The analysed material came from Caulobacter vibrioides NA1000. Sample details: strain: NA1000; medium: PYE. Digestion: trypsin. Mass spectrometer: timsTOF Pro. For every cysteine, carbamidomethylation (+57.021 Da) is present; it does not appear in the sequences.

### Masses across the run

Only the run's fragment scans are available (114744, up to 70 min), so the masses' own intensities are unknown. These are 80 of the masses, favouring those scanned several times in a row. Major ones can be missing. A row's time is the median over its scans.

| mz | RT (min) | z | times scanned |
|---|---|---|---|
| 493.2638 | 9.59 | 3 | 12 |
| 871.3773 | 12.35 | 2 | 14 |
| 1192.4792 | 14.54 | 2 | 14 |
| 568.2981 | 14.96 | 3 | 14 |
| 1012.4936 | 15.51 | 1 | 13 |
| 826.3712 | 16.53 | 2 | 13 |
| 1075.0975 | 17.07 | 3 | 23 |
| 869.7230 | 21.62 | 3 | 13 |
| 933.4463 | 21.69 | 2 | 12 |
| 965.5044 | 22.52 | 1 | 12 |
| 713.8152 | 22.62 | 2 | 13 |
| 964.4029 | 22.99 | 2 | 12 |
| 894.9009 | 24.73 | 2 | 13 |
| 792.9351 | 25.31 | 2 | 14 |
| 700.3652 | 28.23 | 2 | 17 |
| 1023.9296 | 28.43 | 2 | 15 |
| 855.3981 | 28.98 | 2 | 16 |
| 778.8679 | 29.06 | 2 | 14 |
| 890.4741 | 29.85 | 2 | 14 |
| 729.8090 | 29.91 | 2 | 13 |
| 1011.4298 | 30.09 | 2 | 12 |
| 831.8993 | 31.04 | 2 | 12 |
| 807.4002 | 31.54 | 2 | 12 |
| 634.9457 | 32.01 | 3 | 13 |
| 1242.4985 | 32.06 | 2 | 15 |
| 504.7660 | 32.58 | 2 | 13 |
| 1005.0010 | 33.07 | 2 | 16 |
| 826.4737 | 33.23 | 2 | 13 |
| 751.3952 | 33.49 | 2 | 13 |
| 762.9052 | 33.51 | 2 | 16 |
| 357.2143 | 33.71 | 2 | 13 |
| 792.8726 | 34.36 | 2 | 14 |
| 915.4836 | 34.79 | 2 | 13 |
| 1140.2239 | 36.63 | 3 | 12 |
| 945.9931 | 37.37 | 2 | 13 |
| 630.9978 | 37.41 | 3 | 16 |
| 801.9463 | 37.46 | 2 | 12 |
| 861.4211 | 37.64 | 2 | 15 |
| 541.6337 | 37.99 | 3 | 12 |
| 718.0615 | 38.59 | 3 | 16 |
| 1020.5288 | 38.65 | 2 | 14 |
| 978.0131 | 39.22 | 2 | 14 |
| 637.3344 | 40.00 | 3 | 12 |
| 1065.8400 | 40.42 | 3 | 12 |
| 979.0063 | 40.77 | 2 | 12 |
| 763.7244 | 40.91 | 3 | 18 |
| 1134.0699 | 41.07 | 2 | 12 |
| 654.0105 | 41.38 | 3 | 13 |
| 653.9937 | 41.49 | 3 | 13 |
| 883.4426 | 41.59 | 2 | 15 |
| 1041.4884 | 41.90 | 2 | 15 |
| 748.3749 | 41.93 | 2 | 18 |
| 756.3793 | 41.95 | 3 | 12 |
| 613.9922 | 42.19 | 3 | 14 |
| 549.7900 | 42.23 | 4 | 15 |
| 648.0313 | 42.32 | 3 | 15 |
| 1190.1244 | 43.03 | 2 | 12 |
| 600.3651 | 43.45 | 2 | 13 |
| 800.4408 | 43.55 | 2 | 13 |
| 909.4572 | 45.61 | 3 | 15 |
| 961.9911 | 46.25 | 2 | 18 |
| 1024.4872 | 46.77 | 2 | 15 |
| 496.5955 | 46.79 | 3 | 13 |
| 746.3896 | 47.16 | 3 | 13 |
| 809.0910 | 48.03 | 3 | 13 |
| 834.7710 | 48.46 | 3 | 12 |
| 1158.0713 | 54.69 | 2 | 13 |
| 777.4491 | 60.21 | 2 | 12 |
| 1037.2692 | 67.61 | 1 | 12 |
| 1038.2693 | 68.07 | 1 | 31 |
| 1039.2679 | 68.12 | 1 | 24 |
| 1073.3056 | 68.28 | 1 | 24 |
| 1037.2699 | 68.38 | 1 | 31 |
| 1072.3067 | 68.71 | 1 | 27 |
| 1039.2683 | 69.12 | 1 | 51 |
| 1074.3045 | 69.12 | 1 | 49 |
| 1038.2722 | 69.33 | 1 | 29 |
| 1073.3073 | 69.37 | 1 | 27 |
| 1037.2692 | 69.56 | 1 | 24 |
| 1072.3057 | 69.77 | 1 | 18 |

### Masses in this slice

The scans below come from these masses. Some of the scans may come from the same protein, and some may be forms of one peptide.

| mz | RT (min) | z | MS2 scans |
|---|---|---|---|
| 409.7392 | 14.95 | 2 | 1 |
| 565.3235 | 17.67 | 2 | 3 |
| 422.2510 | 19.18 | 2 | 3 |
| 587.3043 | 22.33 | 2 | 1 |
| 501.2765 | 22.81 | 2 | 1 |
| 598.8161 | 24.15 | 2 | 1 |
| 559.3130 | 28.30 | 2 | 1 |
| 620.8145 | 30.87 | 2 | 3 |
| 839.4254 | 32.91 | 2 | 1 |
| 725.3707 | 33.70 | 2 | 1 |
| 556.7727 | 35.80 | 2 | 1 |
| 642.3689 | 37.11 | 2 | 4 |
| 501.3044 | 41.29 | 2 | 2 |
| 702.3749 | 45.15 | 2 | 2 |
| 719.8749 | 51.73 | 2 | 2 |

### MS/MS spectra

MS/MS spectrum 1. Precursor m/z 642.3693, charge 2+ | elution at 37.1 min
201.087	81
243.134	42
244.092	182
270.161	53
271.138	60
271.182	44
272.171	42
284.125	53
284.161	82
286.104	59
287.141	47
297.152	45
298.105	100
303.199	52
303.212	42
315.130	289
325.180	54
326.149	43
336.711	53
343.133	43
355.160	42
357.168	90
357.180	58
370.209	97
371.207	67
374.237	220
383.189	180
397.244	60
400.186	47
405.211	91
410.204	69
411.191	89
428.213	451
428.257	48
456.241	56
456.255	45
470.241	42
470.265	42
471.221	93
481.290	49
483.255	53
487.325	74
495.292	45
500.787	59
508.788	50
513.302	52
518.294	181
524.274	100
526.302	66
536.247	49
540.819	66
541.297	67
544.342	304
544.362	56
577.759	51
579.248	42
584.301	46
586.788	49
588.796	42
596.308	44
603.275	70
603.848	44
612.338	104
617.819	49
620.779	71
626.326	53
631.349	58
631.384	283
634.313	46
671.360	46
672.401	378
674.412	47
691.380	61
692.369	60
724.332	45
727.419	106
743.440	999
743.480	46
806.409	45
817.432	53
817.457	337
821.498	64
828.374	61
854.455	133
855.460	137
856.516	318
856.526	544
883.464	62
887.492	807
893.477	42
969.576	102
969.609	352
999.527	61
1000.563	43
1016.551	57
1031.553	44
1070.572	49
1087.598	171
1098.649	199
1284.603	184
Assignments:
* 303.199 = y3
* 374.237 = y4
* 487.325 = y5
* 544.342 = y6
* 672.401 = y7
* 336.711 = y7^2+
* 743.440 = y8
* 856.526 = y9
* 969.609 = y10
* 1098.649 = y11
* 315.130 = b3
* 428.213 = b4
* 541.297 = b5
* 612.338 = b6
* 540.819 = y11-H2O^2+
* 298.105 = b3-NH3
* 410.204 = b4-H2O
* 411.191 = b4-NH3
* 524.274 = b5-NH3
* 893.477 = b9-NH3
* 513.302 = a5
* 243.134 = internal EL
* 244.092 = internal NE
* 370.209 = internal LAQG
Proposed peptide: ANELLAQGLAGVK
Confidence: 0.99
Source protein: Phosphoglucomutase (CCNA_00083, A0A0H3C2P3)

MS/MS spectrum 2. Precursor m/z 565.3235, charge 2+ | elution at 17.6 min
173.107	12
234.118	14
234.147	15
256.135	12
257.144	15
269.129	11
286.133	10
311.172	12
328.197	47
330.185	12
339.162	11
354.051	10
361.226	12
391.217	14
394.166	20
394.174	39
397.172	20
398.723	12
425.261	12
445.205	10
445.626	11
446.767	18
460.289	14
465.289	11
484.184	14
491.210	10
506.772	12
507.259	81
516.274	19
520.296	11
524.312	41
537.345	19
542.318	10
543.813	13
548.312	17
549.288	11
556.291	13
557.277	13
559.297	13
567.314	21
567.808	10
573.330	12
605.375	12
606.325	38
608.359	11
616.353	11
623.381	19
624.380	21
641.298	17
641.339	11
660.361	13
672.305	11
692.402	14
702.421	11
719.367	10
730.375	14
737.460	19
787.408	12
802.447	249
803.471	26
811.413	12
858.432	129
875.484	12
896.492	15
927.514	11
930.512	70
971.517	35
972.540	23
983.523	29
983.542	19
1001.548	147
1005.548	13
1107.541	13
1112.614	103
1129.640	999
Assignments:
* 234.147 = y2
* 394.174 = y3
* 507.259 = y4
* 606.325 = y5
* 802.447 = y7
* 930.512 = y9
* 1001.548 = y10
* 328.197 = b4
* 524.312 = b6
* 623.381 = b7
* 896.492 = b9
* 983.542 = b10
* 311.172 = b4-NH3
* 605.375 = b7-H2O
* 1129.640 = parent
Proposed peptide: KAGAPVVLCSK
Confidence: 0.99
Source protein: Glycerol-3-phosphate dehydrogenase [NAD(P)+] (gpsA, P58141)

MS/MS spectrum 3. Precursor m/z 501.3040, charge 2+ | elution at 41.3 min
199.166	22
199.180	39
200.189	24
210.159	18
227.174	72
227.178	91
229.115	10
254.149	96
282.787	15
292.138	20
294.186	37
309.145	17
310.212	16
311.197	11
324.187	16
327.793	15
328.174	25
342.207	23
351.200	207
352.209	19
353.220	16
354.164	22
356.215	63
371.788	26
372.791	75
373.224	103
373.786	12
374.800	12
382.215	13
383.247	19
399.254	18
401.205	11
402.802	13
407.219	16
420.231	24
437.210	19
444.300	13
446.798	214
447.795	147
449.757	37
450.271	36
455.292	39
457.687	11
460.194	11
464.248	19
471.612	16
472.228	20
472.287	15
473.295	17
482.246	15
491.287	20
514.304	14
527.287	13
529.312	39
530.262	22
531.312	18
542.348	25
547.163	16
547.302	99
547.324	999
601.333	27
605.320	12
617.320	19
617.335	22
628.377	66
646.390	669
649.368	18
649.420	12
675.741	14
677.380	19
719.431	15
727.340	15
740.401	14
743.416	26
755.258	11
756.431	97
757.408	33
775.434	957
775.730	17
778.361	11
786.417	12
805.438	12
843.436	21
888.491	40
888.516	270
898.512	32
Assignments:
* 294.186 = y2
* 351.200 = y3
* 450.271 = y4
* 547.324 = y5
* 646.390 = y6
* 775.434 = y7
* 888.516 = y8
* 227.174 = b2
* 356.215 = b3
* 455.292 = b4
* 199.180 = a2
* 229.115 = internal EV
* 254.149 = internal PVG
* 353.220 = internal VPVG
Proposed peptide: LLEVPVGFK
Confidence: 0.65
Other candidates: LIEVPVGFK - 0.30
Leucine and isoleucine cannot be told apart here.
Source protein: Phosphoglucomutase (CCNA_00083, A0A0H3C2P3)

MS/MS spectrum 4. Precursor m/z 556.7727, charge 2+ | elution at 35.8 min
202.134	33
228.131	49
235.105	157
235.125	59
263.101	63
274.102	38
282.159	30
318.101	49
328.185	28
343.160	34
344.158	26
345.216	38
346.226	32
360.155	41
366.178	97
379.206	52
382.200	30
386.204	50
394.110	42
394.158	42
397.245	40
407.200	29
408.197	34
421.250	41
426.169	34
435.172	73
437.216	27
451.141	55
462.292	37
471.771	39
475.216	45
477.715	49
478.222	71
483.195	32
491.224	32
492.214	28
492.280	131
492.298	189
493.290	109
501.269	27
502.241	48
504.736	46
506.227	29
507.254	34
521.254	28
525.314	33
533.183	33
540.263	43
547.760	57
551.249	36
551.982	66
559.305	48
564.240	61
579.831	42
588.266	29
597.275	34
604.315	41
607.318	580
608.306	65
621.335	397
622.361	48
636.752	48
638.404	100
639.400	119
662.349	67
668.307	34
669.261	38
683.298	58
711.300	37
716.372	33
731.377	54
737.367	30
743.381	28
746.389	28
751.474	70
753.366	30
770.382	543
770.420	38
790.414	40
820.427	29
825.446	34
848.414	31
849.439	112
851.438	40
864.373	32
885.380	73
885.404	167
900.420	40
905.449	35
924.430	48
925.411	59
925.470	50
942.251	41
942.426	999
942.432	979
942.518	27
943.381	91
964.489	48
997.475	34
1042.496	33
Assignments:
* 492.298 = y4
* 607.318 = y5
* 770.382 = y6
* 885.404 = y7
* 942.432 = y8
* 521.254 = y9^2+
* 228.131 = b3
* 343.160 = b4
* 506.227 = b5
* 753.366 = y6-NH3
* 924.430 = y8-H2O
* 925.411 = y8-NH3
* 547.760 = parent-H2O^2+
* 426.169 = internal YDF
Proposed peptide: AVGDYDFLGR
Confidence: 0.99
Source protein: Phosphoglucomutase (CCNA_00083, A0A0H3C2P3)

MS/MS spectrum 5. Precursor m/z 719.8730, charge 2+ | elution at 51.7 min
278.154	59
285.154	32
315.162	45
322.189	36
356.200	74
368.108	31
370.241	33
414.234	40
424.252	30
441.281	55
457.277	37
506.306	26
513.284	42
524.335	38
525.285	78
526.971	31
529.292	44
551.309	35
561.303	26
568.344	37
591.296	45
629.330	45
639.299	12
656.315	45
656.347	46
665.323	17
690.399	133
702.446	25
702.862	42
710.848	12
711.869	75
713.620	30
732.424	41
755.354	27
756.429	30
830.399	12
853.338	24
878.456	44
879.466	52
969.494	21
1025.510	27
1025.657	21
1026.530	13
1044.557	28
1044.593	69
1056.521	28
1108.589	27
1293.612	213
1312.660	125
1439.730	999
Assignments:
* 322.189 = y2
* 506.306 = y4
* 690.399 = y6
* 878.456 = y8
* 1025.510 = y9
* 414.234 = b4
* 561.303 = b5
Proposed peptide: VSNLFGMSPLAFR
Confidence: 0.90
Source protein: DnaJ-like protein djlA (CCNA_02218, A0A0H3C8I2)

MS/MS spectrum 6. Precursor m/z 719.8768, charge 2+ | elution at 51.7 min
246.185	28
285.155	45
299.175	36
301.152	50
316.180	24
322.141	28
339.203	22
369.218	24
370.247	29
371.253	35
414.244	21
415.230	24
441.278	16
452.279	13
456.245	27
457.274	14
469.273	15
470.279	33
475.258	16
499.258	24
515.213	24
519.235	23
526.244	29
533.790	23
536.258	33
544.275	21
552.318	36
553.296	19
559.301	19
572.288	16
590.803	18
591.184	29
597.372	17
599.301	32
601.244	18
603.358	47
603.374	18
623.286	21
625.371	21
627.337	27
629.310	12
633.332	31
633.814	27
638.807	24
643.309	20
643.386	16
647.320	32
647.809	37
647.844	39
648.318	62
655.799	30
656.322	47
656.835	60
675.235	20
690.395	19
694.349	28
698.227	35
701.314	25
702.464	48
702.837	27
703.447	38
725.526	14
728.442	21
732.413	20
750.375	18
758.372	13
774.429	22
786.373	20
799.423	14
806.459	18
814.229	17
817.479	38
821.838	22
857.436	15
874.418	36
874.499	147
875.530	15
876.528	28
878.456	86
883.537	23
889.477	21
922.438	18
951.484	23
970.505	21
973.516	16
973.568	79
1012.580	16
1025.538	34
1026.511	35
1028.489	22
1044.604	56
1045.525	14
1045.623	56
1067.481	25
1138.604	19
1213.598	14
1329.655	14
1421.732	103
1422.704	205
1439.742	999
Assignments:
* 603.358 = y5
* 690.395 = y6
* 878.456 = y8
* 1025.538 = y9
* 1138.604 = y10
* 301.152 = b3
* 544.275 = b5-NH3
Proposed peptide: VSNLFGMSPLAFR
Confidence: 0.90
Source protein: DnaJ-like protein djlA (CCNA_02218, A0A0H3C8I2)

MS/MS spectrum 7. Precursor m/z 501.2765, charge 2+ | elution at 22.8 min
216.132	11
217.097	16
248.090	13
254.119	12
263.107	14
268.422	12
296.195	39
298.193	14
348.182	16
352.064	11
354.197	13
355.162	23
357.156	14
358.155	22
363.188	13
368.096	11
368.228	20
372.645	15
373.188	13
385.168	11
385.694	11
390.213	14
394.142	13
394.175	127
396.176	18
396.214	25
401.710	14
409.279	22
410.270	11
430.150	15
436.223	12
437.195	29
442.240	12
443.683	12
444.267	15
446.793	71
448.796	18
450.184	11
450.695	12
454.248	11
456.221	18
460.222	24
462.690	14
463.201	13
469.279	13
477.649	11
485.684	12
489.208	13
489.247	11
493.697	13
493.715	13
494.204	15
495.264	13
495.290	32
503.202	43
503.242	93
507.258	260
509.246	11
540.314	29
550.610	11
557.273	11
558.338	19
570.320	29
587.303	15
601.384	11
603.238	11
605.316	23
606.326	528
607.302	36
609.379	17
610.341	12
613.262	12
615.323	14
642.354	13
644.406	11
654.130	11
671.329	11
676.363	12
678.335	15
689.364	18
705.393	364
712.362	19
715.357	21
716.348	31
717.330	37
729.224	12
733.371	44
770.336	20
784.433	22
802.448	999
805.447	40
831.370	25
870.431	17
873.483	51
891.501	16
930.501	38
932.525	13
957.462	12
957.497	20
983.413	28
Relative to scan 2, this peptide measures about 128.09 Da lighter. Shared peaks include that scan's y3, y4, y5, y7 and y9. Moved by the same mass: that scan's b7 to 495.290 (b6 here).
Assignments:
* 394.175 = y3
* 507.258 = y4
* 606.326 = y5
* 705.393 = y6
* 802.448 = y7
* 873.483 = y8
* 930.501 = y9
* 495.290 = b6
* 216.132 = y2-H2O
* 489.247 = y4-H2O
* 784.433 = y7-H2O
* 296.195 = internal PVV
* 373.188 = internal VLC
* 409.279 = internal PVVL
* 460.222 = internal VLCS
Proposed peptide: AGAPVVLCSK
Confidence: 0.99
Source protein: Glycerol-3-phosphate dehydrogenase [NAD(P)+] (gpsA, P58141)

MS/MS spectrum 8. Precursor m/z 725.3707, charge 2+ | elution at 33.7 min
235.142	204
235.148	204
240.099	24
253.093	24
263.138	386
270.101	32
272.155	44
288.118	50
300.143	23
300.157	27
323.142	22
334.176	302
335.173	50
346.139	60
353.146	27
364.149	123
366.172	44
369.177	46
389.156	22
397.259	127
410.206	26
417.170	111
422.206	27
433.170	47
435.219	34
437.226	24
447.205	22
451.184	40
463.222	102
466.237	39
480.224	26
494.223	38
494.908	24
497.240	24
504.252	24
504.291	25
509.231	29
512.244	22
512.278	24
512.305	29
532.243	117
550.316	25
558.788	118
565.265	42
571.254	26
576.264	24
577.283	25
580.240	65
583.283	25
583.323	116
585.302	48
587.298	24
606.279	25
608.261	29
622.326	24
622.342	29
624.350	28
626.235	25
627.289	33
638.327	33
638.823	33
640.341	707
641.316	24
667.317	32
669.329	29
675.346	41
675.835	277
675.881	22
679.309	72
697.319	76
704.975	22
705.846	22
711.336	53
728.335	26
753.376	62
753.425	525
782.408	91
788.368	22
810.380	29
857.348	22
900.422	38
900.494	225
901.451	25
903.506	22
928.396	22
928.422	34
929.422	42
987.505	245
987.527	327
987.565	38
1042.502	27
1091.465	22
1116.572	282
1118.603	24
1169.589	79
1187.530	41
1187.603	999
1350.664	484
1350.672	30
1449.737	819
Assignments:
* 397.259 = y3
* 512.278 = y4
* 583.323 = y5
* 640.341 = y6
* 753.425 = y7
* 900.494 = y8
* 987.527 = y9
* 1116.572 = y10
* 558.788 = y10^2+
* 1187.603 = y11
* 1350.672 = y12
* 675.835 = y12^2+
* 263.138 = b2
* 334.176 = b3
* 463.222 = b4
* 697.319 = b6
* 622.326 = y6-H2O
* 1169.589 = y11-H2O
* 585.302 = y11-H2O^2+
* 667.317 = y12-NH3^2+
* 532.243 = b5-H2O
* 679.309 = b6-H2O
* 235.142 = a2
* 669.329 = a6
* 1449.737 = parent
* 253.093 = internal DH
* 288.118 = internal AES
* 346.139 = internal YAE-H2O
* 364.149 = internal YAE
* 451.184 = internal YAES
Proposed peptide: VYAESFLGADHLK
Confidence: 0.99
Source protein: Phosphoglucomutase (CCNA_00083, A0A0H3C2P3)

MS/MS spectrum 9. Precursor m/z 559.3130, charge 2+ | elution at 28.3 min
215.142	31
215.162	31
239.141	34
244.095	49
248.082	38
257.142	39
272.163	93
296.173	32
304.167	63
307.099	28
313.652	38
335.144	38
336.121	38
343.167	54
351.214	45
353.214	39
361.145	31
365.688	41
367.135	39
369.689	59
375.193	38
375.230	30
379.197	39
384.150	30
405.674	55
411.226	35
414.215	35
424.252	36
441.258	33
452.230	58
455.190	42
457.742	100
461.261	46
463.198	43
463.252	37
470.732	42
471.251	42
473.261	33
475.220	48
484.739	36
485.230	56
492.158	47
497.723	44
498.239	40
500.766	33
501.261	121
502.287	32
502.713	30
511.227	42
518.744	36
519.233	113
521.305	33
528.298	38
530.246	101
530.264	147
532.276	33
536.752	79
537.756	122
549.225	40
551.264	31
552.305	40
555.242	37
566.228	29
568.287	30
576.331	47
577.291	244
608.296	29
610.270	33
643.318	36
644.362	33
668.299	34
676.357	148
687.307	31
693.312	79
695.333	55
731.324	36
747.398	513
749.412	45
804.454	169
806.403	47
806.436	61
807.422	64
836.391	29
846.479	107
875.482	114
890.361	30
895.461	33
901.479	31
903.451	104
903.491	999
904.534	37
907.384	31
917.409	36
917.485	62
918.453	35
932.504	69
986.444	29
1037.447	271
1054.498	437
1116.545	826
Assignments:
* 375.230 = y3
* 577.291 = y5
* 676.357 = y6
* 747.398 = y7
* 846.479 = y8
* 903.491 = y9
* 215.142 = b2
* 272.163 = b3
* 365.688 = y7-NH3^2+
* 353.214 = b4-H2O
* 424.252 = b5-H2O
Proposed peptide: TIGVAVSDVTR
Confidence: 0.99
Source protein: Putative pre-16S rRNA nuclease (CCNA_02521, B8GZJ7)

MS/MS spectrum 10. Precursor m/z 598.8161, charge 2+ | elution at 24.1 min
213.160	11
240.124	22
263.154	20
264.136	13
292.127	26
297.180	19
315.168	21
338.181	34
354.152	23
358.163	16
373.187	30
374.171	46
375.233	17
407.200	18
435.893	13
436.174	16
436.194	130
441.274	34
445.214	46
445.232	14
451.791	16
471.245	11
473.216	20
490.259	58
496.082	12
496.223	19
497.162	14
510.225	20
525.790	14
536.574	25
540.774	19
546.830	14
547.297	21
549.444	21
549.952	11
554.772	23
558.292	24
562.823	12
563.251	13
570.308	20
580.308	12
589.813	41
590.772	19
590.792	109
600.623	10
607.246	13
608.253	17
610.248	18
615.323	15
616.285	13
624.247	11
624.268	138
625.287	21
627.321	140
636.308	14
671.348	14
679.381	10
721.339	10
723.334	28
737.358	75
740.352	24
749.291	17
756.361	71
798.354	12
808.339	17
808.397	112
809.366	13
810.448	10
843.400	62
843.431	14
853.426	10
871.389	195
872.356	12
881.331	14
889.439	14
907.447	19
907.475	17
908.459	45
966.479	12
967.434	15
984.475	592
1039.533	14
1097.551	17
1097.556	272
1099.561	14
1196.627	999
Assignments:
* 375.233 = y3
* 490.259 = y4
* 627.321 = y5
* 756.361 = y6
* 871.389 = y7
* 436.194 = y7^2+
* 984.475 = y8
* 1097.556 = y9
* 213.160 = b2
* 441.274 = b4
* 570.308 = b5
* 966.479 = y8-H2O
* 967.434 = y8-NH3
* 540.774 = y9-NH3^2+
* 589.813 = parent-H2O^2+
* 1196.627 = parent
* 358.163 = internal IDE
* 471.245 = internal LIDE
* 497.162 = internal DEHD
Proposed peptide: VLIDEHDISR
Confidence: 0.99
Source protein: Putative pre-16S rRNA nuclease (CCNA_02521, B8GZJ7)

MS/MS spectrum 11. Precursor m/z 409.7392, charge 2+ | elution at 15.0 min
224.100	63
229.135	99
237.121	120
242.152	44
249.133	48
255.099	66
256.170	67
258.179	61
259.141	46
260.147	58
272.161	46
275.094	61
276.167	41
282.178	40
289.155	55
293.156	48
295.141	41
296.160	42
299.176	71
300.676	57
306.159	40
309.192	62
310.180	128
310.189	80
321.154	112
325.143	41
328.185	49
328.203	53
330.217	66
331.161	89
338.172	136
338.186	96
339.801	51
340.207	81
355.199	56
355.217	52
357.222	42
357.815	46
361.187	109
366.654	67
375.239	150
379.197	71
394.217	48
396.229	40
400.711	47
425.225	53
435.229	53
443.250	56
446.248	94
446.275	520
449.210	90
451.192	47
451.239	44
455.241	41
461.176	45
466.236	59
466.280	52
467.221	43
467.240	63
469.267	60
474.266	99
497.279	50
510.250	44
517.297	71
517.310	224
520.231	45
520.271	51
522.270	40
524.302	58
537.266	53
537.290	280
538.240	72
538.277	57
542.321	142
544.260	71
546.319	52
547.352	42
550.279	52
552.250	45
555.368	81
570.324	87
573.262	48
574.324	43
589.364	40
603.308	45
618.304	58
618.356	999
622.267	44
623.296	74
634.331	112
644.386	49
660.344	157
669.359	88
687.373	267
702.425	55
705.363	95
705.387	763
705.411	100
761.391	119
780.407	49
Assignments:
* 276.167 = y2
* 375.239 = y3
* 446.275 = y4
* 517.310 = y5
* 618.356 = y6
* 705.387 = y7
* 259.141 = y2-NH3
* 357.222 = y3-H2O
* 300.676 = y6-H2O^2+
* 687.373 = y7-H2O
* 355.199 = b4-H2O
* 242.152 = internal AAV
* 272.161 = internal AVT
* 331.161 = internal STAA
Proposed peptide: LSTAAVTR
Confidence: 0.99
Source protein: Putative pre-16S rRNA nuclease (CCNA_02521, B8GZJ7)

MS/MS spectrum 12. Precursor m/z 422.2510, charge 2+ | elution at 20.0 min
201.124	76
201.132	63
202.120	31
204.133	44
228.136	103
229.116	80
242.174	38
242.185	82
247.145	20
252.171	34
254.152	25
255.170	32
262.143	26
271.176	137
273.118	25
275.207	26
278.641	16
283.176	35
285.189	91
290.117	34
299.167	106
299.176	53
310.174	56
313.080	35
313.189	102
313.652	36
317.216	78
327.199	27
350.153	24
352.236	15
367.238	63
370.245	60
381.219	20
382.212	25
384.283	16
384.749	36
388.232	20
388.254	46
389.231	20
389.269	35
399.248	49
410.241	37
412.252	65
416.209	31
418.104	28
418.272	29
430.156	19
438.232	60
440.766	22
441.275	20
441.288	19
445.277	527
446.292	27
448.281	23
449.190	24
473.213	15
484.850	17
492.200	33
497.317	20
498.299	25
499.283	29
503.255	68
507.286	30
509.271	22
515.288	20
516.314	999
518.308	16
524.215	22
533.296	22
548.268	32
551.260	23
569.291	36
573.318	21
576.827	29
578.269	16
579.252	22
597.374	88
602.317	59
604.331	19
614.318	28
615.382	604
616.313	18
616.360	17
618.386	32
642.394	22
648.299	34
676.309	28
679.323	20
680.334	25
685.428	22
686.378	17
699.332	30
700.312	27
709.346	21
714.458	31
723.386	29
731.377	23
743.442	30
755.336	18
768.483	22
Assignments:
* 204.133 = y2
* 317.216 = y3
* 388.254 = y4
* 445.277 = y5
* 516.314 = y6
* 615.382 = y7
* 714.458 = y8
* 229.116 = b2
* 370.245 = y4-H2O
* 499.283 = y6-NH3
* 310.174 = b3-H2O
* 381.219 = b4-H2O
* 438.232 = b5-H2O
* 509.271 = b6-H2O
* 201.124 = a2
* 242.185 = internal LK
* 327.199 = internal VVAG
Proposed peptide: EVVAGALKG
Confidence: 0.99
Source protein: Phosphoglucomutase (CCNA_00083, A0A0H3C2P3)

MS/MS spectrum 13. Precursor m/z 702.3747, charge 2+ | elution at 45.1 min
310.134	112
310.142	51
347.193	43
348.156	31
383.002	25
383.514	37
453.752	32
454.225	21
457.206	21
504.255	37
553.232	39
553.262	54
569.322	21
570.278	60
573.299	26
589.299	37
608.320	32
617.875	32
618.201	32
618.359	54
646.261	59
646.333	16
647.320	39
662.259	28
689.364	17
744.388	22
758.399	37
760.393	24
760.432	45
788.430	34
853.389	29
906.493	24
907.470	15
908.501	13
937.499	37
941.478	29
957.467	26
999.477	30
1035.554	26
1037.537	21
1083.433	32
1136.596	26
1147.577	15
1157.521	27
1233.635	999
Assignments:
* 347.193 = y3
* 646.333 = y6
* 906.493 = y8
* 453.752 = y8^2+
* 1035.554 = y9
* 1136.596 = y10
* 1233.635 = y11
* 758.399 = b7
* 608.320 = y11-H2O^2+
Proposed peptide: GLPTEFIEVAEAK
Confidence: 0.99
Source protein: DnaJ-like protein djlA (CCNA_02218, A0A0H3C8I2)

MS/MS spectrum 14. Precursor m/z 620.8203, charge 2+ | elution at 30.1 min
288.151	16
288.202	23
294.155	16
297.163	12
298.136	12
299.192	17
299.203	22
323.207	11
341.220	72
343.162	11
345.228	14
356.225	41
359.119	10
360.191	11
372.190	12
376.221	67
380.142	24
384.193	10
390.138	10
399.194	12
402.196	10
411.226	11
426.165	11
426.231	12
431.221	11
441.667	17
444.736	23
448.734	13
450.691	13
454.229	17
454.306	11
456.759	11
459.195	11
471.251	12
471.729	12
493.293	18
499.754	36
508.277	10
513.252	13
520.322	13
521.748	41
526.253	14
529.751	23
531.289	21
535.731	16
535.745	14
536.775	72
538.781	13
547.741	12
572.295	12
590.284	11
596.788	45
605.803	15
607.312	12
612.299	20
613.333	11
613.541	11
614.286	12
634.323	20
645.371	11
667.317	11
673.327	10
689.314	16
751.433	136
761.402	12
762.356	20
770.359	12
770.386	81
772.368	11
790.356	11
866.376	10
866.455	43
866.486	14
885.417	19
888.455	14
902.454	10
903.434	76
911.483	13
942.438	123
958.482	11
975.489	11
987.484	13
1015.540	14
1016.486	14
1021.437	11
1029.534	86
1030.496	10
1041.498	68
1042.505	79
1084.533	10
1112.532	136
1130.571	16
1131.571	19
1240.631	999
Relative to scan 4, the neutral mass is about 128.10 Da heavier. Shared peaks include scan 4's y5, y6, y7 and y8. Moved by the same mass: that scan's b3 to 356.225 (b4 here), b4 to 471.251 (b5 here), b5 to 634.323 (b6 here).
Assignments:
* 345.228 = y3
* 607.312 = y5
* 770.386 = y6
* 885.417 = y7
* 942.438 = y8
* 1041.498 = y9
* 1112.532 = y10
* 299.203 = b3
* 356.225 = b4
* 471.251 = b5
* 634.323 = b6
* 590.284 = y5-NH3
* 454.229 = b5-NH3
* 612.299 = parent-NH3^2+
* 1240.631 = parent
* 1042.505 = y9 M+1
Proposed peptide: KAVGDYDFLGR
Confidence: 0.99
Source protein: Phosphoglucomutase (CCNA_00083, A0A0H3C2P3)

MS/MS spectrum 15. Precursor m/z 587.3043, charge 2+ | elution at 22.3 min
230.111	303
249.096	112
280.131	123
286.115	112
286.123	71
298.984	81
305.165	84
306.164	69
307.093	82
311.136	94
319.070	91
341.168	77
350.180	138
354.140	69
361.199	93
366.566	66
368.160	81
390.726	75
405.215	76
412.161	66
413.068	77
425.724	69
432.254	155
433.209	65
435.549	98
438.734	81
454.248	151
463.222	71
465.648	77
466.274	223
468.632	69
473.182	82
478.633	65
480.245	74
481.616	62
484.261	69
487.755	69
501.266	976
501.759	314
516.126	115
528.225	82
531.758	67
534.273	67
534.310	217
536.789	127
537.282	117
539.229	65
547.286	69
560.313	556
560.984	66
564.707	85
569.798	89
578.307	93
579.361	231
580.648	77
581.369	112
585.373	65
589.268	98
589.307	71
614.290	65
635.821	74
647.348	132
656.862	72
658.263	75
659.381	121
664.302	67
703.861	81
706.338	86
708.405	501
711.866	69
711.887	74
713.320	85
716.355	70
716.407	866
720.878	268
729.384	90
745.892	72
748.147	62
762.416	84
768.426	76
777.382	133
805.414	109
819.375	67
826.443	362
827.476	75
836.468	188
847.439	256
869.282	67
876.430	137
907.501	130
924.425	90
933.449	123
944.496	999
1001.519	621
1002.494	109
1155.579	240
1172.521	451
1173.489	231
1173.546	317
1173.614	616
Assignments:
* 432.254 = y4
* 560.313 = y5
* 659.381 = y6
* 716.407 = y7
* 847.439 = y8
* 944.496 = y9
* 1001.519 = y10
* 501.266 = y10^2+
* 536.789 = y11^2+
* 230.111 = b3
* 614.290 = b7
* 578.307 = parent-H2O^2+
* 286.123 = internal GPM
Proposed peptide: TAGPMGVQSAVR
Confidence: 0.99
Source protein: GNAT family N-acetyltransferase (CCNA_02239, A0A0H3C9C0)

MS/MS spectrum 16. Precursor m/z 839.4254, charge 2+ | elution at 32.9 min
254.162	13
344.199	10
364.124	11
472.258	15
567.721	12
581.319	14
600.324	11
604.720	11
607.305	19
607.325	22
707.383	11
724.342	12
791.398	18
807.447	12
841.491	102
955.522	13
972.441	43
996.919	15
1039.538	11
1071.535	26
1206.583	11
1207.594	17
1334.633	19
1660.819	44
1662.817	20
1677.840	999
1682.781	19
Assignments: no ion series assigned
Proposed peptide: no peptide assigned

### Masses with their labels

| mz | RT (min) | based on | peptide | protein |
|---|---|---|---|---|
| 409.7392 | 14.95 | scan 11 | LSTAAVTR | CCNA_02521 |
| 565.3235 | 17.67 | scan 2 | KAGAPVVLCSK | gpsA |
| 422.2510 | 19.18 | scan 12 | EVVAGALKG | Phosphoglucomutase (A0A0H3C2P3) |
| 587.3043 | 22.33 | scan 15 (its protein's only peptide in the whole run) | TAGPMGVQSAVR | GNAT family N-acetyltransferase (A0A0H3C9C0) (rests on one peptide) |
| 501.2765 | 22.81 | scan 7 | AGAPVVLCSK | gpsA |
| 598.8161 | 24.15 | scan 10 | VLIDEHDISR | CCNA_02521 |
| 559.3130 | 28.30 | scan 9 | TIGVAVSDVTR | CCNA_02521 |
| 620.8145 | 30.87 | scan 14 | KAVGDYDFLGR | Phosphoglucomutase (A0A0H3C2P3) |
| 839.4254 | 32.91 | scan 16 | unknown | - |
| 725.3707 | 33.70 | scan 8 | VYAESFLGADHLK | Phosphoglucomutase (A0A0H3C2P3) |
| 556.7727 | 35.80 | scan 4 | AVGDYDFLGR | Phosphoglucomutase (A0A0H3C2P3) |
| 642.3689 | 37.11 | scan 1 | ANELLAQGLAGVK | Phosphoglucomutase (A0A0H3C2P3) |
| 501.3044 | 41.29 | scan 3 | LLEVPVGFK (I or L uncertain) | Phosphoglucomutase (A0A0H3C2P3) |
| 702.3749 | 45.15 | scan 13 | GLPTEFIEVAEAK | DnaJ-like protein djlA (A0A0H3C8I2) |
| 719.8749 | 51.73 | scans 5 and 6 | VSNLFGMSPLAFR | DnaJ-like protein djlA (A0A0H3C8I2) |

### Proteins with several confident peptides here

- Scans 1, 3, 4, 8, 12 and 14: 6 peptides of Phosphoglucomutase (CCNA_00083, A0A0H3C2P3). These scans cover residues 176-188, 197-207, 367-375, 518-530 and 538-546 of its 546 residues.
- Scans 2 and 7: 2 peptides of Glycerol-3-phosphate dehydrogenase [NAD(P)+] (gpsA, P58141). These scans cover residues 97-107 of its 331 residues.
- Scans 5, 6 and 13: 2 peptides of DnaJ-like protein djlA (CCNA_02218, A0A0H3C8I2). These scans cover residues 134-146 and 195-207 of its 231 residues.
- Scans 9, 10 and 11: 3 peptides of Putative pre-16S rRNA nuclease (CCNA_02521, B8GZJ7). These scans cover residues 28-38 and 113-130 of its 156 residues.